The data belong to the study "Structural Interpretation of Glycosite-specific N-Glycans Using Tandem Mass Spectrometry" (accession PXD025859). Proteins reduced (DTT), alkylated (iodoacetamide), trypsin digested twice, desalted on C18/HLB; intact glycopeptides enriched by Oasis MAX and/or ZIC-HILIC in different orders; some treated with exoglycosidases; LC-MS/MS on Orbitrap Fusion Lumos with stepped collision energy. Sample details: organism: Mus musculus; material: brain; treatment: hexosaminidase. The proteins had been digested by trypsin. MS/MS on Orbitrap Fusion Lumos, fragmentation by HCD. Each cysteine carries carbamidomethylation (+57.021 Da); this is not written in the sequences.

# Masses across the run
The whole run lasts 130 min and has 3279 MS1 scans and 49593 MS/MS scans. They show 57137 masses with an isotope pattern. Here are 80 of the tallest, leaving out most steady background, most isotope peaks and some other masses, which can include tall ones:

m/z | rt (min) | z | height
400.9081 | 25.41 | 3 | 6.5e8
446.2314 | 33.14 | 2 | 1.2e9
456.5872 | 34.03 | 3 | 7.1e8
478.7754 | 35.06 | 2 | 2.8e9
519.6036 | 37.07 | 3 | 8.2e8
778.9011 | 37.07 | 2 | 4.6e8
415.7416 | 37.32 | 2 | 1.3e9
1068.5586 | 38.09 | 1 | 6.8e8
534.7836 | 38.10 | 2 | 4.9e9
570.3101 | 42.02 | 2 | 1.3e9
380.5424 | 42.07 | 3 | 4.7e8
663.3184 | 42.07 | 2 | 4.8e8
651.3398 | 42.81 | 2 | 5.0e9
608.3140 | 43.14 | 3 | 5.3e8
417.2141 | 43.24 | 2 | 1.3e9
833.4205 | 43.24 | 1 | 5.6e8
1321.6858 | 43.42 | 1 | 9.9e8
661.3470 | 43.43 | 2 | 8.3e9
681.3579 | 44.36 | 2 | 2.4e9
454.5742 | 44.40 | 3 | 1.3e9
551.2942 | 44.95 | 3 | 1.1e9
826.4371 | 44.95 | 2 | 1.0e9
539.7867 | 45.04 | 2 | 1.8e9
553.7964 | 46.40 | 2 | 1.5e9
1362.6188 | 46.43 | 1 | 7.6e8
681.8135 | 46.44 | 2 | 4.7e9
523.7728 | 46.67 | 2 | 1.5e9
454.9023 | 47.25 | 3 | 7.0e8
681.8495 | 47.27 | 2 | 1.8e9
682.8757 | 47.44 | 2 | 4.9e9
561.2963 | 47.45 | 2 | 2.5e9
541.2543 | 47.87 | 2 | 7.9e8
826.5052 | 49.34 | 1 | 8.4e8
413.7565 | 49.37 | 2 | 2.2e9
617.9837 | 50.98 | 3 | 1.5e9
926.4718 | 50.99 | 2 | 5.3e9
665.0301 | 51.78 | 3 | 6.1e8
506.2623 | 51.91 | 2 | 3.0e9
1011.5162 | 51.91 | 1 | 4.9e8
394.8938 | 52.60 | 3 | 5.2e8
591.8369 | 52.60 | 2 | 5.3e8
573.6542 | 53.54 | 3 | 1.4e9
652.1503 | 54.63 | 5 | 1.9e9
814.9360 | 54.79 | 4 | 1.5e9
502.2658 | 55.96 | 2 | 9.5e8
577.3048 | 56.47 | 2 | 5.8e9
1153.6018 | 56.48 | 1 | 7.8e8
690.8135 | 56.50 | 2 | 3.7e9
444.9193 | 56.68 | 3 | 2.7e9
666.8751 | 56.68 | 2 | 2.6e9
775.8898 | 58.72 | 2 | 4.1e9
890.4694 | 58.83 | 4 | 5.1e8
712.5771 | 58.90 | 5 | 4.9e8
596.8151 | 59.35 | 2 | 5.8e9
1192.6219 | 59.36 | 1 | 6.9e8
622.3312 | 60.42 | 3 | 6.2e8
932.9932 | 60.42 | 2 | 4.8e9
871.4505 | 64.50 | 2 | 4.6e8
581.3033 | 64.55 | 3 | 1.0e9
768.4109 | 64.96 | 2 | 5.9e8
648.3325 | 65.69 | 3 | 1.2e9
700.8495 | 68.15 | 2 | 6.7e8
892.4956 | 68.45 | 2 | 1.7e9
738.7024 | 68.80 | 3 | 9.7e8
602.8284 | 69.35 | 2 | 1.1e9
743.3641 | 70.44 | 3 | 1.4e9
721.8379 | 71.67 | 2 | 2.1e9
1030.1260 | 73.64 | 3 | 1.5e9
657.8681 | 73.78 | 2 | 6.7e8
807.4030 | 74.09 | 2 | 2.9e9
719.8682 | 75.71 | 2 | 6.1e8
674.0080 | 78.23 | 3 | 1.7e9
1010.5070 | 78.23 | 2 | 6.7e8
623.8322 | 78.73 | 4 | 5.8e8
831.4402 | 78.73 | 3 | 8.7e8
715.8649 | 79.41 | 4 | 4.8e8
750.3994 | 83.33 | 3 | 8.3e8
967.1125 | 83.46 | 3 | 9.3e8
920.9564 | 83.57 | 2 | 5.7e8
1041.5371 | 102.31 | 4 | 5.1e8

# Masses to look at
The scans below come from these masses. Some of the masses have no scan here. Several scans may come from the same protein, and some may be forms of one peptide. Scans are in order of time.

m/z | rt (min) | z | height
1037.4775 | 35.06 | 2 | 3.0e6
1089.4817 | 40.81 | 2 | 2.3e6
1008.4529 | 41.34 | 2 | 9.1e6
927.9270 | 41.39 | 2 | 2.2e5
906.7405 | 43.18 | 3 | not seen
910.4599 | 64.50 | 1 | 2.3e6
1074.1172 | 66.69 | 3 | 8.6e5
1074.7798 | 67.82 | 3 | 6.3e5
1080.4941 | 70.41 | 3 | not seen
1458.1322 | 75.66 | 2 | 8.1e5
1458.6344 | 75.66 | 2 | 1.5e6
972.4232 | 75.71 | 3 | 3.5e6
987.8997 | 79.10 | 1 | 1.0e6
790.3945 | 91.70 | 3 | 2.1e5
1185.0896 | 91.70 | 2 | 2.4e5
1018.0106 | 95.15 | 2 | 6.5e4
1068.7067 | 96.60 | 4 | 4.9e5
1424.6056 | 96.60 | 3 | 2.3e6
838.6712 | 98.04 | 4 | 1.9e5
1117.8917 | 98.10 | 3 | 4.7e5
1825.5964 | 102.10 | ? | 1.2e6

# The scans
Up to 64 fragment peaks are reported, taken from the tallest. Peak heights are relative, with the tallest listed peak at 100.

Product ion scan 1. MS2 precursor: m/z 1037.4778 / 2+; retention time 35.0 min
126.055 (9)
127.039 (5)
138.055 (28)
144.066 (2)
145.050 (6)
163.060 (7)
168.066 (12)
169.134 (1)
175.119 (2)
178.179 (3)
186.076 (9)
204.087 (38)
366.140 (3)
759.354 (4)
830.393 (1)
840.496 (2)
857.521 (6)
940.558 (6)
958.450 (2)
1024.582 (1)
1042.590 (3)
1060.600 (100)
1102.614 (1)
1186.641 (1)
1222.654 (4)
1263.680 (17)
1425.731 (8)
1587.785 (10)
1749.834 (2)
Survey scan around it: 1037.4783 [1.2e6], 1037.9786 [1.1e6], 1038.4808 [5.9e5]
Assignments: none made
Interpretation: no reliable match

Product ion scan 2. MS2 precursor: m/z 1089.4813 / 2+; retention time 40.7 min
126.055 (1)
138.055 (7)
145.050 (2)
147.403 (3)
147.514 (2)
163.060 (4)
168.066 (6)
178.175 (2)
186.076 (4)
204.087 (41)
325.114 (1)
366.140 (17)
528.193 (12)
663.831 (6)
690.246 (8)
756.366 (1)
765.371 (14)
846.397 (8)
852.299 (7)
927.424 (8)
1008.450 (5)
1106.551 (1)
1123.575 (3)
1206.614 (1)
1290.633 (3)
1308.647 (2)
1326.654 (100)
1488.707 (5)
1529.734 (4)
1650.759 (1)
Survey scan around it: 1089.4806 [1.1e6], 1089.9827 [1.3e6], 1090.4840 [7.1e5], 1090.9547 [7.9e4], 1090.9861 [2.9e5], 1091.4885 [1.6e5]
Assignments: none made
Interpretation: none found

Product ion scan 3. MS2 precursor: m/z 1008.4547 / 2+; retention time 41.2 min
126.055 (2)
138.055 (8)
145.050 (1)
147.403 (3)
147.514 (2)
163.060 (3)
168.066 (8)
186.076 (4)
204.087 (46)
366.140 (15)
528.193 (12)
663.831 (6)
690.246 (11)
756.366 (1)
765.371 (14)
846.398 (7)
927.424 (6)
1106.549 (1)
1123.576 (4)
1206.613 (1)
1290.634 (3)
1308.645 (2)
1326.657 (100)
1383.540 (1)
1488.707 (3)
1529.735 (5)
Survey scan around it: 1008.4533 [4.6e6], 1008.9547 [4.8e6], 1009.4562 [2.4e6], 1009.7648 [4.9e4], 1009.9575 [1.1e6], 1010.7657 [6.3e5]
Assignments: none made
Interpretation: unidentified

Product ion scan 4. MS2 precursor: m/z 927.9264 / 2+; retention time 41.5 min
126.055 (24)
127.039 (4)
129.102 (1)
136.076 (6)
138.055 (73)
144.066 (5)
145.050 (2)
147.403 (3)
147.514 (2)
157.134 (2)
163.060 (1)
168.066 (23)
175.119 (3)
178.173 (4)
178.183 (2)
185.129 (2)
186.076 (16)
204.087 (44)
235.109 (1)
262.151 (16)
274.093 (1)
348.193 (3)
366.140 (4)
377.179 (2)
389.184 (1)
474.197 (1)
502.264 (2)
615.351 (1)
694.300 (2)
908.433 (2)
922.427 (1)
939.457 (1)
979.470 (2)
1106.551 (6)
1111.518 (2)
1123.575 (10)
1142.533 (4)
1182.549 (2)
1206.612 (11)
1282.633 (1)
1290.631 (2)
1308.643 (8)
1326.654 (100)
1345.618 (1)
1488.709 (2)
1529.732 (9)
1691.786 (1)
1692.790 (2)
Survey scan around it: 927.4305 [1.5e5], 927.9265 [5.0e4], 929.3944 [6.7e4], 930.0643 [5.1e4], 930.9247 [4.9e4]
Assignments: Imm-Y = 136.076, HexNAc fragment = 138.055, HexNAc fragment = 144.066, a(2) = 157.134, HexNAc-2H2O = 168.066, y(1) = 175.119, b(2) = 185.129, HexNAc-H2O = 186.076, HexNAc = 204.087, internal AY = 235.109, y(2) = 262.151, b(3) = 348.193, HexHexNAc = 366.140, y(3) = 377.179, y(4)-NH3 = 474.197, b(5)-H2O = 502.264, b(6)-H2O = 615.351, y(8)-NH3 = 922.427, y(8) = 939.457, Y0 = 1123.575, Y1 = 1326.654, Y2 = 1529.732, Y3 = 1691.786, Y3 13C = 1692.790
Interpretation: LAYATIN[Glycan:HexNAc2Hex2]DSR isolated at M+1 (high)
Source protein: A-type potassium channel modulatory protein DPP6 (Dpp6, Q9Z218)

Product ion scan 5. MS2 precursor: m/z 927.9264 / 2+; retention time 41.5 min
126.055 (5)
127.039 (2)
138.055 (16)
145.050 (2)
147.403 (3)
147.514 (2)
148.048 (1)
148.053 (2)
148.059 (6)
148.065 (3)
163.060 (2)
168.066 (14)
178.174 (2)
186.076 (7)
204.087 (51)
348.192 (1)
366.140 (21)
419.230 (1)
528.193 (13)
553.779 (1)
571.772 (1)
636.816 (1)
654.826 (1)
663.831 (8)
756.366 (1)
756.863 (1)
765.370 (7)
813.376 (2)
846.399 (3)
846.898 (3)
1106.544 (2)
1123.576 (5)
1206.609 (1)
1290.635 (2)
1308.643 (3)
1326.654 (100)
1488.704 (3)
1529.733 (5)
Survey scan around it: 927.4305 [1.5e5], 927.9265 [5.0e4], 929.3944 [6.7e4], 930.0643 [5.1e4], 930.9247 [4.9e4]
Assignments: HexNAc fragment = 138.055, HexNAc-2H2O = 168.066, HexNAc-H2O = 186.076, HexNAc = 204.087, b(3) = 348.192, HexHexNAc = 366.140, b(4) = 419.230, Hex2HexNAc = 528.193, Y1++ = 663.831, Y2++ = 765.370, Y3++ = 846.399, Y3++ 13C = 846.898, Y0 = 1123.576, Y1 = 1326.654, Y2 = 1529.733
Interpretation: LAYATIN[Glycan:HexNAc2Hex2]DSR isolated at M+1 (high)
Source protein: A-type potassium channel modulatory protein DPP6 (Dpp6, Q9Z218)

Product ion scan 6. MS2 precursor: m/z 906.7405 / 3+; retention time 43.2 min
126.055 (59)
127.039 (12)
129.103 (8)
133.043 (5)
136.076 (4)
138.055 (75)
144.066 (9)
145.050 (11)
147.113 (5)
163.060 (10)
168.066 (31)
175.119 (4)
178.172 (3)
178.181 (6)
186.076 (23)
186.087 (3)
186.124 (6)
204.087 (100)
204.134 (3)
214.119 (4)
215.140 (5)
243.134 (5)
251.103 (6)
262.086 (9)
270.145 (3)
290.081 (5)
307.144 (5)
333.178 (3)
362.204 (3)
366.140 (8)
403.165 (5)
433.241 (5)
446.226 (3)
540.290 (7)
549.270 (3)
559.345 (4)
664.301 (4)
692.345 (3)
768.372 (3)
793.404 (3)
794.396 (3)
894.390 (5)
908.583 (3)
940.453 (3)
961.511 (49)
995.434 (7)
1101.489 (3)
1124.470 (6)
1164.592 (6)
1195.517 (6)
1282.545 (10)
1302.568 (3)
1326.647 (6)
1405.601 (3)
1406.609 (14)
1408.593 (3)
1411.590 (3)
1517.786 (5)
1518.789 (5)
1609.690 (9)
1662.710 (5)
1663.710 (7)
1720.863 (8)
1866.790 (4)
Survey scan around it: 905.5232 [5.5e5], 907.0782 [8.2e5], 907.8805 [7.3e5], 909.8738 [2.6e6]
Assignments: y(1)-H2O = 129.103, HexNAc fragment = 138.055, HexNAc fragment = 144.066, y(1) = 147.113, HexNAc-2H2O = 168.066, HexNAc-H2O = 186.076, a(2) = 186.124, HexNAc = 204.087, y(2) = 204.134, b(2) = 214.119, internal IE-CO = 215.140, internal IE = 243.134, y(3) = 333.178, HexHexNAc = 366.140, y(5) = 559.345, Y0 = 1517.786, Y0 13C = 1518.789, Y1 = 1720.863
Interpretation: NVETNNSTVLIEGK with an N-glycan of about 1200 Da, composition not settled (high)
Source protein: A-type potassium channel modulatory protein DPP6 (Dpp6, Q9Z218)

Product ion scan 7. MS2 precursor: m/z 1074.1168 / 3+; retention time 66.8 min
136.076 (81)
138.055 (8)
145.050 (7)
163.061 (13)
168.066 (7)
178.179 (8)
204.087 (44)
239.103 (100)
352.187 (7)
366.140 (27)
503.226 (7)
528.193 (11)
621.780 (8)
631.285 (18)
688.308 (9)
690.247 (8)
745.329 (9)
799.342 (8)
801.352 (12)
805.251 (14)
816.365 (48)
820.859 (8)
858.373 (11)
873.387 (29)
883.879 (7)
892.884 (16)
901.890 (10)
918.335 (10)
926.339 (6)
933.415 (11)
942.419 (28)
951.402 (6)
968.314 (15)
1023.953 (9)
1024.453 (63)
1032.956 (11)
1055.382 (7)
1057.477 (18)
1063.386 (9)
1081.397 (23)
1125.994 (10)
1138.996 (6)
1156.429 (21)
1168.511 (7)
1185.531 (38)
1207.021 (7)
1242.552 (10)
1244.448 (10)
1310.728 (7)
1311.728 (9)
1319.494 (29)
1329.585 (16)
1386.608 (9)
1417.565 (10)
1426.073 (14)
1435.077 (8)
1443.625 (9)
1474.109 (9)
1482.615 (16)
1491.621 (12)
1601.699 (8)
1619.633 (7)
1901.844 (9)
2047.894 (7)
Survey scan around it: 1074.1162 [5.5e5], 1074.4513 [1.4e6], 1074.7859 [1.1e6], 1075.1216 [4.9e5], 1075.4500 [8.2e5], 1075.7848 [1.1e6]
Assignments: Imm-Y = 136.076, y(2) = 239.103, y(3) = 352.187, b(5) = 503.226, b(6) = 631.285, b(7) = 688.308, b(8) = 745.329, b(9)-NH3 = 799.342, b(9) = 816.365, b(10) = 873.387, y(8) = 926.339, y(9) = 1055.382, b(12) = 1057.477, y(10) = 1156.429, b(13)-NH3 = 1168.511, b(13) = 1185.531, b(14) = 1242.552, y(11) = 1319.494, b(15) = 1329.585, b(16) = 1386.608, b(17) = 1443.625, b(19) = 1601.699, y(15) = 1619.633, b(23) = 1901.844, b(24)-NH3 = 2047.894
Interpretation: FPSGNQGGAGPSQGSGGGTGGSVYTEDNDDDLYG (very high)
Source protein: Transitional endoplasmic reticulum ATPase (Vcp, Q01853)

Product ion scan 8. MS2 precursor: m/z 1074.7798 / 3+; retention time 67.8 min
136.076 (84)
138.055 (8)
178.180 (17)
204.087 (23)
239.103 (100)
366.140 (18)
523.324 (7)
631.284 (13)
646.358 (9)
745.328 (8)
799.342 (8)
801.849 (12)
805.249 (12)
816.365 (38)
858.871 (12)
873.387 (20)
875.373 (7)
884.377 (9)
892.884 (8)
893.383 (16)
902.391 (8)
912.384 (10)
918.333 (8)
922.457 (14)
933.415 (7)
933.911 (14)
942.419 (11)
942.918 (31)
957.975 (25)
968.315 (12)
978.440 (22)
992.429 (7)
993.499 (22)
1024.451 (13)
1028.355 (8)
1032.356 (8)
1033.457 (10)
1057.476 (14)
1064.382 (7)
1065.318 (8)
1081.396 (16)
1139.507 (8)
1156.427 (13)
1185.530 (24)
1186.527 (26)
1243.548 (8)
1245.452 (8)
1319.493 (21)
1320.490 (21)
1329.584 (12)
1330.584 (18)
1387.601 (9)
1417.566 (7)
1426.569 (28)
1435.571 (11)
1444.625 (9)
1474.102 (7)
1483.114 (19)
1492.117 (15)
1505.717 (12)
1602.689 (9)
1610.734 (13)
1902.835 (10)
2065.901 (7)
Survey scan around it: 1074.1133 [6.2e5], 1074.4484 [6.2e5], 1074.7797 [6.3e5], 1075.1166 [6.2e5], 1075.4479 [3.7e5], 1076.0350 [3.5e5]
Assignments: Imm-Y = 136.076, y(2) = 239.103, b(6) = 631.284, b(8) = 745.328, b(9)-NH3 = 799.342, b(9) = 816.365, b(10) = 873.387, b(12) = 1057.476, y(10) = 1156.427, b(13) = 1186.527, b(14) = 1243.548, y(11) = 1319.493, y(11) 13C = 1320.490, b(15) = 1330.584, b(16) = 1387.601, b(17) = 1444.625, b(19) = 1602.689, b(23) = 1902.835, b(24) = 2065.901
Interpretation: FPSGNQGGAGPSQ[Deamidated]GSGGGTGGSVYTEDNDDDLYG isolated at M+1 (high)
Source protein: Transitional endoplasmic reticulum ATPase (Vcp, Q01853)

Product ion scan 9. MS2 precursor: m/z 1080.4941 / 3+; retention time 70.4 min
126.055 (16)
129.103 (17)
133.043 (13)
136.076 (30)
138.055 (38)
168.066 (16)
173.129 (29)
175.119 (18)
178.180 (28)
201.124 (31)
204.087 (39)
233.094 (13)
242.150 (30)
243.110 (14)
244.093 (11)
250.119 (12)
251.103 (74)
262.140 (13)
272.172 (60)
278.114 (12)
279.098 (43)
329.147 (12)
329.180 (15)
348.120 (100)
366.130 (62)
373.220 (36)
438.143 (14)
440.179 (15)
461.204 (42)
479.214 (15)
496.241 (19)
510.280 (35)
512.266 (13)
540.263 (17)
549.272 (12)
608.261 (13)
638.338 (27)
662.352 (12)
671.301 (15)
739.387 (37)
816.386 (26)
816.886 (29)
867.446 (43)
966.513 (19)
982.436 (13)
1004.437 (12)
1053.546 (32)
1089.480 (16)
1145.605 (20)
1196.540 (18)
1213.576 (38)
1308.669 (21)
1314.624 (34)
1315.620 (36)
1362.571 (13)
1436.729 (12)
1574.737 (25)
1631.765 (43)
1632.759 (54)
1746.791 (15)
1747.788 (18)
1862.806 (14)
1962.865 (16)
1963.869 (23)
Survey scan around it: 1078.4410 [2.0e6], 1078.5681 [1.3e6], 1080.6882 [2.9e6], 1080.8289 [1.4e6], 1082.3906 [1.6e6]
Assignments: Imm-C(cam) = 133.043, Imm-Y = 136.076, internal SL-CO = 173.129, y(1) = 175.119, internal SL = 201.124, internal IQ = 242.150, internal QN = 243.110, a(2) = 251.103, y(2) = 272.172, b(2) = 279.098, internal NVD = 329.147, internal VQT = 329.180, b(3)-H2O = 348.120, b(3) = 366.130, y(3) = 373.220, b(4)-H2O = 461.204, b(4) = 479.214, y(4) = 510.280, b(5) = 608.261, y(5) = 638.338, y(6) = 739.387, y(14)++ = 816.386, y(14)++ 13C = 816.886, y(7) = 867.446, y(8) = 966.513, y(9) = 1053.546, y(10)-NH3 = 1196.540, y(10) = 1213.576, y(11) = 1314.624, y(11) 13C = 1315.620, y(13) = 1574.737, y(14) = 1631.765, y(14) 13C = 1632.759, y(15) = 1746.791, y(15) 13C = 1747.788, y(17) = 1962.865, y(17) 13C = 1963.869
Interpretation: DYSLQ[Deamidated]IQNVDVTDDGPYTCSVQTQHTPR isolated at M+1 (moderate) or DYSLQ[Deamidated]IQN[Deamidated]VDVTDDGPYTCSVQTQHTPR (very low) or DYSLQ[Deamidated]IQ[Deamidated]NVDVTDDGPYTCSVQTQHTPR (very low)
Source protein: Neuronal growth regulator 1 (Negr1, Q80Z24)

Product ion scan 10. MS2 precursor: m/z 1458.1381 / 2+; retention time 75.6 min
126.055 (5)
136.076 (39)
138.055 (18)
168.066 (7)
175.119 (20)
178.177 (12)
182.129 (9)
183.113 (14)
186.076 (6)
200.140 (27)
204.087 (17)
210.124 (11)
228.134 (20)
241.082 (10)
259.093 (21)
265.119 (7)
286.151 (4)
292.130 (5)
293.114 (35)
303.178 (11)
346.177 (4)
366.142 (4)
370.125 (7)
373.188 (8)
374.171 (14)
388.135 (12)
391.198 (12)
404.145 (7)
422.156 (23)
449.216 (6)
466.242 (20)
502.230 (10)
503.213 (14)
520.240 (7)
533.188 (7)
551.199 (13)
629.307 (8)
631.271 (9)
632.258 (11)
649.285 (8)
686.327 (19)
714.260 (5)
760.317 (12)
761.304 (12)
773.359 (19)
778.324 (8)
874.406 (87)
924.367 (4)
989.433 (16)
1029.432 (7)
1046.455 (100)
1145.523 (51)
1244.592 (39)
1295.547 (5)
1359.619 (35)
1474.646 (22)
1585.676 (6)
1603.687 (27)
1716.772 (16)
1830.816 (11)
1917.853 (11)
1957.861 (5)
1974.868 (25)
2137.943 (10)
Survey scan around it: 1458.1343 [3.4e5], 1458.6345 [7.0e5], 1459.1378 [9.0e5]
Assignments: Imm-Y = 136.076, y(1) = 175.119, a(2) = 200.140, b(2)-H2O = 210.124, b(2) = 228.134, internal EE-H2O = 241.082, internal EE = 259.093, internal YE-CO = 265.119, y(2)-NH3 = 286.151, internal YQ = 292.130, internal YE = 293.114, y(2) = 303.178, internal EEE-H2O = 370.125, b(3)-H2O = 373.188, b(3)-NH3 = 374.171, internal EEE = 388.135, b(3) = 391.198, internal YEE-H2O = 404.145, internal YEE = 422.156, y(3)-NH3 = 449.216, y(3) = 466.242, b(4)-H2O = 502.230, b(4)-NH3 = 503.213, b(4) = 520.240, internal YEEE = 551.199, y(4) = 629.307, b(5)-H2O = 631.271, b(5)-NH3 = 632.258, b(5) = 649.285, y(5) = 686.327, b(6)-H2O = 760.317, b(6)-NH3 = 761.304, y(6) = 773.359, b(6) = 778.324, y(7) = 874.406, b(7)-NH3 = 924.367, y(8) = 989.433, y(9)-NH3 = 1029.432, y(9) = 1046.455, y(10) = 1145.523, y(11) = 1244.592, b(11)-NH3 = 1295.547, y(12) = 1359.619, y(13) = 1474.646, y(14)-H2O = 1585.676, y(14) = 1603.687, y(15) = 1716.772, y(16) = 1830.816, y(17) = 1917.853, y(18) = 1974.868, y(19) = 2137.943
Interpretation: QVYEEEYGSNLEDDVVGDTSGYYQR (very high)
Source protein: Annexin A5 (Anxa5, P48036)

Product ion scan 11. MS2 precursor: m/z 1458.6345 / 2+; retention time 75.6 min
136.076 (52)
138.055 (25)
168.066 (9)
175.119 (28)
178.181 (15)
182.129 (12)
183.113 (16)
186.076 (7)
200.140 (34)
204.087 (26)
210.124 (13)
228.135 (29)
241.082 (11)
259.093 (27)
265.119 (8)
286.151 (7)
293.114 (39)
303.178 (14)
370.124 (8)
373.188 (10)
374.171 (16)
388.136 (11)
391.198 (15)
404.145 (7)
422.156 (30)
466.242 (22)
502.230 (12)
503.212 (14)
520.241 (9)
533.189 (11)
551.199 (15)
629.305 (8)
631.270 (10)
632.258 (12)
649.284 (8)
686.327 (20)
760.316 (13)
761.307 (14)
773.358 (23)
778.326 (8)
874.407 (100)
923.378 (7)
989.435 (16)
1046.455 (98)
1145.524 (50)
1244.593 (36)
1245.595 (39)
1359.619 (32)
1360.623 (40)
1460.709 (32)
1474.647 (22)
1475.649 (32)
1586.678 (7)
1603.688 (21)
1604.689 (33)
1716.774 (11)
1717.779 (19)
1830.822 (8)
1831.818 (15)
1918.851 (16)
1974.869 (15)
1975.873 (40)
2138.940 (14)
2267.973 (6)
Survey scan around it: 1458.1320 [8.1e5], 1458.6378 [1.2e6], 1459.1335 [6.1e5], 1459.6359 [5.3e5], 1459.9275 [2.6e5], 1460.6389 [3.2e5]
Compared with scan 10, the neutral mass is about 0.99 Da heavier. Recurring here: scan 10's y(8), y(9), y(10), y(11), y(12), y(13), y(14) and y(15).
Assignments: Imm-Y = 136.076, y(1) = 175.119, a(2) = 200.140, b(2)-H2O = 210.124, b(2) = 228.135, internal EE-H2O = 241.082, internal EE = 259.093, internal YE-CO = 265.119, y(2)-NH3 = 286.151, internal YE = 293.114, y(2) = 303.178, internal EEE-H2O = 370.124, b(3)-H2O = 373.188, b(3)-NH3 = 374.171, internal EEE = 388.136, b(3) = 391.198, internal YEE-H2O = 404.145, internal YEE = 422.156, y(3) = 466.242, b(4)-H2O = 502.230, b(4)-NH3 = 503.212, b(4) = 520.241, internal YEEE = 551.199, y(4) = 629.305, b(5)-H2O = 631.270, b(5)-NH3 = 632.258, b(5) = 649.284, y(5) = 686.327, b(6)-H2O = 760.316, b(6)-NH3 = 761.307, y(6) = 773.358, b(6) = 778.326, y(7) = 874.407, b(7)-H2O = 923.378, y(8) = 989.435, y(9) = 1046.455, y(10) = 1145.524, y(11) = 1244.593, y(11) 13C = 1245.595, y(12) = 1359.619, y(12) 13C = 1360.623, y(13) = 1474.647, y(13) 13C = 1475.649, y(14) = 1603.688, y(14) 13C = 1604.689, y(15) = 1716.774, y(15) 13C = 1717.779, y(20) = 2267.973
Interpretation: QVYEEEYGSN[Deamidated]LEDDVVGDTSGYYQR (moderate) or QVYEEEYGSNLEDDVVGDTSGYYQR isolated at M+1 (very low)
Source protein: Annexin A5 (Anxa5, P48036)

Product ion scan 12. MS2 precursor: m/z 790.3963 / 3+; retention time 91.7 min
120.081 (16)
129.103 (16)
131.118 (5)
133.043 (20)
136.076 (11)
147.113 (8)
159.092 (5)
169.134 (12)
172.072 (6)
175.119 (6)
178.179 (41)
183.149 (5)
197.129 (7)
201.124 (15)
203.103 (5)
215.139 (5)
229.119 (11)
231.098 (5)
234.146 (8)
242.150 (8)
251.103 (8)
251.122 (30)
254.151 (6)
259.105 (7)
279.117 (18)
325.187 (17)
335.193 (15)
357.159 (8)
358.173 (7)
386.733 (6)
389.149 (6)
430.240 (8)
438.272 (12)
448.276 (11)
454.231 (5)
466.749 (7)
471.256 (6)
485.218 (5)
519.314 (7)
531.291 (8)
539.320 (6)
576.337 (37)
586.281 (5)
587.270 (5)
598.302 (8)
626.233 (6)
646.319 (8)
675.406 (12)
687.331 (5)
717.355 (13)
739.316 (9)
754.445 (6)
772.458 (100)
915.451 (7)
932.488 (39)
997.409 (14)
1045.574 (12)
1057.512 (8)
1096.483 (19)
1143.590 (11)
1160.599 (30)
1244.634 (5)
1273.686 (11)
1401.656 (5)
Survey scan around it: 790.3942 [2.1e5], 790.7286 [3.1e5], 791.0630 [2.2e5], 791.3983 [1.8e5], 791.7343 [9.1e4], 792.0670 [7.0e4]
Assignments: Imm-F = 120.081, y(1)-H2O = 129.103, Imm-C(cam) = 133.043, y(1) = 147.113, internal PV-CO = 169.134, internal GN = 172.072, internal PV = 197.129, internal LS = 201.124, internal LT = 215.139, internal ID = 229.119, y(2) = 234.146, internal GAL = 242.150, a(2) = 251.122, internal PVG = 254.151, internal SGN = 259.105, b(2) = 279.117, internal PVGA = 325.187, y(3) = 335.193, internal CPV = 357.159, internal SGNV = 358.173, y(8)++ = 386.733, internal DIC = 389.149, internal PVGAL = 438.272, y(4) = 448.276, y(9)++ = 466.749, y(5) = 519.314, internal PVGALT = 539.320, y(6) = 576.337, b(5) = 626.233, y(7) = 675.406, b(6) = 739.316, y(8)-H2O = 754.445, y(8) = 772.458, y(9) = 932.488, b(9) = 997.409, y(10) = 1045.574, b(10) = 1096.483, y(11) = 1160.599, y(12) = 1273.686
Interpretation: MFMSELSGNVIDICPVGALTSK (very high)
Source protein: NADH-ubiquinone oxidoreductase 75 kDa subunit, mitochondrial (Ndufs1, Q91VD9)

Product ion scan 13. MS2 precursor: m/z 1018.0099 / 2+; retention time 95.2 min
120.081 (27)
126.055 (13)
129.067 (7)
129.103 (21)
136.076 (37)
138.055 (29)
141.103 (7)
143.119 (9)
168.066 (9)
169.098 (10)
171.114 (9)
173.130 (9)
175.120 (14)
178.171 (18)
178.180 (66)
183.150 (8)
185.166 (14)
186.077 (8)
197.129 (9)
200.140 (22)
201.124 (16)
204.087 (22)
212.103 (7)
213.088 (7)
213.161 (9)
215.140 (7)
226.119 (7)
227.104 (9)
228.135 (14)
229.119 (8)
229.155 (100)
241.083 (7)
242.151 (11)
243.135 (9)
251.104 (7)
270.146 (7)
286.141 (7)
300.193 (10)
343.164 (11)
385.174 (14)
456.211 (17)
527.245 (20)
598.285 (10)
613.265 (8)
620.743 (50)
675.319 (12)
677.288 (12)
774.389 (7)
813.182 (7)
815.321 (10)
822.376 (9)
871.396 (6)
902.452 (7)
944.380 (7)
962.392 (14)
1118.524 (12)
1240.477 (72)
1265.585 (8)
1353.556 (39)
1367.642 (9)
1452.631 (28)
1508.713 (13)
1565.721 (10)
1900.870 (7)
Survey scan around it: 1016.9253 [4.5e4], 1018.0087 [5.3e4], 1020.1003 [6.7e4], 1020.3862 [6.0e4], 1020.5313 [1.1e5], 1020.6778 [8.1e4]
Assignments: Imm-F = 120.081, Imm-Y = 136.076, internal AP-CO = 141.103, internal VA-CO = 143.119, internal AP = 169.098, internal VA = 171.114, internal IV-CO = 185.166, internal DI-CO = 201.124, internal IV = 213.161, internal DI = 229.119, y(2) = 229.155, internal VAA = 242.151, y(3) = 300.193, b(6) = 613.265, b(11)++ = 620.743, b(12)++ = 677.288, b(8) = 815.321, b(9)-H2O = 944.380, b(9) = 962.392, b(11) = 1240.477, b(12) = 1353.556, b(13) = 1452.631, b(14) = 1565.721
Interpretation: TGSETHSDFYDIVLVAAPL (very high)
Source protein: Prenylcysteine oxidase 1 (Pcyox1, Q9CQF9)

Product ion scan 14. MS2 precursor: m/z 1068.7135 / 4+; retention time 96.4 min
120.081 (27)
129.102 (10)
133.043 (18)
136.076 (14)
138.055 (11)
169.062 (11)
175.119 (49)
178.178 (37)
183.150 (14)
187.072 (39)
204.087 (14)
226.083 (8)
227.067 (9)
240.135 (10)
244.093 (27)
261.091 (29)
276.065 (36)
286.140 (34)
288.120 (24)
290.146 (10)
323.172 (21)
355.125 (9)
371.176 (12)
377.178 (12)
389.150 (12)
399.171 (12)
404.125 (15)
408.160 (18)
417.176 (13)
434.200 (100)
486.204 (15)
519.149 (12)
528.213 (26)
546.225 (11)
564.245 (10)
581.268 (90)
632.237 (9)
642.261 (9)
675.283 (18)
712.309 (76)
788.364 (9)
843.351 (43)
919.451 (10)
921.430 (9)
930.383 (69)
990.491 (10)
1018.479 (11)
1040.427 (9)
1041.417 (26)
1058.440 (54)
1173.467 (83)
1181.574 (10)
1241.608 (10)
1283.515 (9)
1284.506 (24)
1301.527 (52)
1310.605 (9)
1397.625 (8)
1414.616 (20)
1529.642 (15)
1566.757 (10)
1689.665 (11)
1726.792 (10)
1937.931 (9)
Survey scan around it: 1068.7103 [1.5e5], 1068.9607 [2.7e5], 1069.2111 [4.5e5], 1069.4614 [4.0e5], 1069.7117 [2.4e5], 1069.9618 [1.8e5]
Assignments: Imm-F = 120.081, Imm-C(cam) = 133.043, b(2)-H2O = 169.062, y(1) = 175.119, b(2) = 187.072, internal DQ = 244.093, internal ME = 261.091, internal DC = 276.065, b(3) = 286.140, y(2) = 290.146, internal CPI = 371.176, y(3) = 377.178, internal LDC = 389.150, b(4)-H2O = 399.171, internal CDQ = 404.125, internal MEF = 408.160, b(4) = 417.176, y(4) = 434.200, internal PLDC = 486.204, b(5)-H2O = 528.213, b(5) = 546.225, y(5)-NH3 = 564.245, y(5) = 581.268, y(11)-H2O++ = 642.261, b(6)-H2O = 675.283, y(6) = 712.309, b(7)-H2O = 788.364, y(7) = 843.351, y(8) = 930.383, b(9) = 990.491, y(9)-H2O = 1040.427, y(9)-NH3 = 1041.417, y(9) = 1058.440, y(10) = 1173.467, b(11) = 1241.608, y(11)-H2O = 1283.515, y(11)-NH3 = 1284.506, y(11) = 1301.527, y(12) = 1414.616, y(13) = 1529.642, b(14) = 1566.757, y(14) = 1689.665, b(15) = 1726.792
Interpretation: EGVMEFLLANHPLDCPICDQGGECDLQDQSMMFGSDR (very high)
Source protein: NADH-ubiquinone oxidoreductase 75 kDa subunit, mitochondrial (Ndufs1, Q91VD9)

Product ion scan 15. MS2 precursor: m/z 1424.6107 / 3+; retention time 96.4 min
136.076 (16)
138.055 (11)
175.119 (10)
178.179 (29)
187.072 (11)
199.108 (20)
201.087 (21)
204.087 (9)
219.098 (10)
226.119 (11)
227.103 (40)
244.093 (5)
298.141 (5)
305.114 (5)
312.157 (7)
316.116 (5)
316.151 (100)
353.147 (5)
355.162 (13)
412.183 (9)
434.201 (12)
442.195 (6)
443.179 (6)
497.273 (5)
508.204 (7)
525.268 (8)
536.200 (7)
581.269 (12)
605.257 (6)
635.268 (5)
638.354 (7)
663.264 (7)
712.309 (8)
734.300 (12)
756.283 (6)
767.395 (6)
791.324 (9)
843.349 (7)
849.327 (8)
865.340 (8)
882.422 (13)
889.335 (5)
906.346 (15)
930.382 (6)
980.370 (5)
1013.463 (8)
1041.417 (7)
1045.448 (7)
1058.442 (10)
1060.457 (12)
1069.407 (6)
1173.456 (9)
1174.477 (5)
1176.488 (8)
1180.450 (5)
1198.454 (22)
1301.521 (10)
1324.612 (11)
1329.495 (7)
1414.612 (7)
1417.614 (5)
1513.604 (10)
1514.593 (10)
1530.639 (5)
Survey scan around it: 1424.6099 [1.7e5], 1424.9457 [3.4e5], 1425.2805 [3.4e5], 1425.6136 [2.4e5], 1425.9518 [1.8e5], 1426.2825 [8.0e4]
Same neutral mass as scan 14, in a different charge state and at about the same time. Shared peaks include scan 14's y(4), y(5), y(6), y(7), y(8), y(9), y(11) and y(12).
Assignments: y(1) = 175.119, b(2) = 187.072, y(4) = 434.201, y(5) = 581.269, y(6) = 712.309, y(7) = 843.349, y(8) = 930.382, y(9)-NH3 = 1041.417, y(9) = 1058.442, y(11) = 1301.521, y(12) = 1414.612
Interpretation: EGVMEFLLANHPLDCPICDQGGECDLQDQSMMFGSDR (high)
Source protein: NADH-ubiquinone oxidoreductase 75 kDa subunit, mitochondrial (Ndufs1, Q91VD9)

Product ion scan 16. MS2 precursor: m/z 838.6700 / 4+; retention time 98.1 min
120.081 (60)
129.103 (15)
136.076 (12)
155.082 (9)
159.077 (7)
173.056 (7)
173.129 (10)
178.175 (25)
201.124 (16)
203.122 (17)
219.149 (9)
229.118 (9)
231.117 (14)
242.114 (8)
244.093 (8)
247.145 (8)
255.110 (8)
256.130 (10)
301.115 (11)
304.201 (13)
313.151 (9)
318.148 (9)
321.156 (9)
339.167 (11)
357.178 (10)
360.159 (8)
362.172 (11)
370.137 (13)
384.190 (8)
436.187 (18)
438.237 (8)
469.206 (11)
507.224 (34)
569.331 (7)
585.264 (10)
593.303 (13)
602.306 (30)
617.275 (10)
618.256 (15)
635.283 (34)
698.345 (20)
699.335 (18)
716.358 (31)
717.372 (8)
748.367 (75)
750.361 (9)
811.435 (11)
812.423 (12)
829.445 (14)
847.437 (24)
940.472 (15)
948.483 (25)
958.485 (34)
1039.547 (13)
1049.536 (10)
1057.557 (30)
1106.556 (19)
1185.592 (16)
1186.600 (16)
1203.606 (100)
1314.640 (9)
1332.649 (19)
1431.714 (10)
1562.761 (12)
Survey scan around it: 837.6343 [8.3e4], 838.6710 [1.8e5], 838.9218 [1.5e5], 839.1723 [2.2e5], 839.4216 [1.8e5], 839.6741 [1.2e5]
Assignments: Imm-F = 120.081, y(1)-H2O = 129.103, internal PG = 155.082, b(2) = 159.077, internal DG = 173.056, internal TV-CO = 173.129, internal TV = 201.124, internal VM-CO = 203.122, internal VF-CO = 219.149, internal EV = 229.118, internal VM = 231.117, b(3)-H2O = 242.114, internal VF = 247.145, internal PGT = 256.130, internal DGQ = 301.115, b(4)-H2O = 313.151, y(5)++ = 318.148, internal PGTT = 357.178, internal MVE = 360.159, internal FVD = 362.172, b(5)-H2O = 384.190, y(3) = 436.187, y(4) = 507.224, internal PGTTVL = 569.331, b(7)-H2O = 585.264, y(11)-H2O++ = 593.303, y(11)++ = 602.306, y(5)-H2O = 617.275, y(5)-NH3 = 618.256, y(5) = 635.283, b(8)-H2O = 698.345, b(8)-NH3 = 699.335, b(8) = 716.358, y(6) = 748.367, b(9)-H2O = 811.435, b(9)-NH3 = 812.423, b(9) = 829.445, y(7) = 847.437, b(10)-H2O = 940.472, y(8) = 948.483, b(10) = 958.485, b(11)-H2O = 1039.547, y(9) = 1049.536, b(11) = 1057.557, y(10) = 1106.556, y(11)-H2O = 1185.592, y(11)-H2O 13C = 1186.600, y(11) = 1203.606, y(12)-H2O = 1314.640, y(12) = 1332.649, y(13) = 1431.714, y(14) = 1562.761
Interpretation: TGTAASNLIEVFVDGQSVMVEPGTTVLQACEK (very high)
Source protein: NADH-ubiquinone oxidoreductase 75 kDa subunit, mitochondrial (Ndufs1, Q91VD9)

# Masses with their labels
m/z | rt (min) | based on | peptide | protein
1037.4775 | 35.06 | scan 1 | unassigned | -
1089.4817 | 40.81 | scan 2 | unassigned | -
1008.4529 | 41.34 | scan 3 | unassigned | -
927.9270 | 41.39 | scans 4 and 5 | LAYATIN[Glycan:HexNAc2Hex2]DSR isolated at M+1 | Dpp6
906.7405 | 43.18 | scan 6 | NVETNNSTVLIEGK plus an N-glycan near 1200 Da; its composition is open | Dpp6
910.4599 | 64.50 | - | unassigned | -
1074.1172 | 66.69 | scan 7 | FPSGNQGGAGPSQGSGGGTGGSVYTEDNDDDLYG | Vcp
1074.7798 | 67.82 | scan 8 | FPSGNQGGAGPSQ[Deamidated]GSGGGTGGSVYTEDNDDDLYG isolated at M+1 | Vcp
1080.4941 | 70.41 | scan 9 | DYSLQ[Deamidated]IQNVDVTDDGPYTCSVQTQHTPR isolated at M+1 (modification uncertain) | Negr1
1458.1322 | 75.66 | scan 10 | QVYEEEYGSNLEDDVVGDTSGYYQR | Anxa5
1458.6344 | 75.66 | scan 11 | QVYEEEYGSN[Deamidated]LEDDVVGDTSGYYQR (uncertain) | Anxa5
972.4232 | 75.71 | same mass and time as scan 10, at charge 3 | QVYEEEYGSNLEDDVVGDTSGYYQR | Anxa5
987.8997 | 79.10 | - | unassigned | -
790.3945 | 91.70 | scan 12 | MFMSELSGNVIDICPVGALTSK | Ndufs1
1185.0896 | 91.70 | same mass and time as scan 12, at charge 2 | MFMSELSGNVIDICPVGALTSK | Ndufs1
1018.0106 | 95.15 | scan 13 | TGSETHSDFYDIVLVAAPL | Pcyox1
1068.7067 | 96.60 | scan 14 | EGVMEFLLANHPLDCPICDQGGECDLQDQSMMFGSDR | Ndufs1
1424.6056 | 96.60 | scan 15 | EGVMEFLLANHPLDCPICDQGGECDLQDQSMMFGSDR | Ndufs1
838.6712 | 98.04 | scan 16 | TGTAASNLIEVFVDGQSVMVEPGTTVLQACEK | Ndufs1
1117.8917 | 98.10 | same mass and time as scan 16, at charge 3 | TGTAASNLIEVFVDGQSVMVEPGTTVLQACEK | Ndufs1
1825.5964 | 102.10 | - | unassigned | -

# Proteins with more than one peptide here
- Scans 4, 5 and 6: 2 peptides of A-type potassium channel modulatory protein DPP6 (Dpp6, Q9Z218). These scans cover residues 108-121 and 252-261 of its 804 residues.
- Scans 12, 14, 15 and 16: 3 peptides of NADH-ubiquinone oxidoreductase 75 kDa subunit, mitochondrial (Ndufs1, Q91VD9). These scans cover residues 24-55, 114-150 and 213-234 of its 727 residues.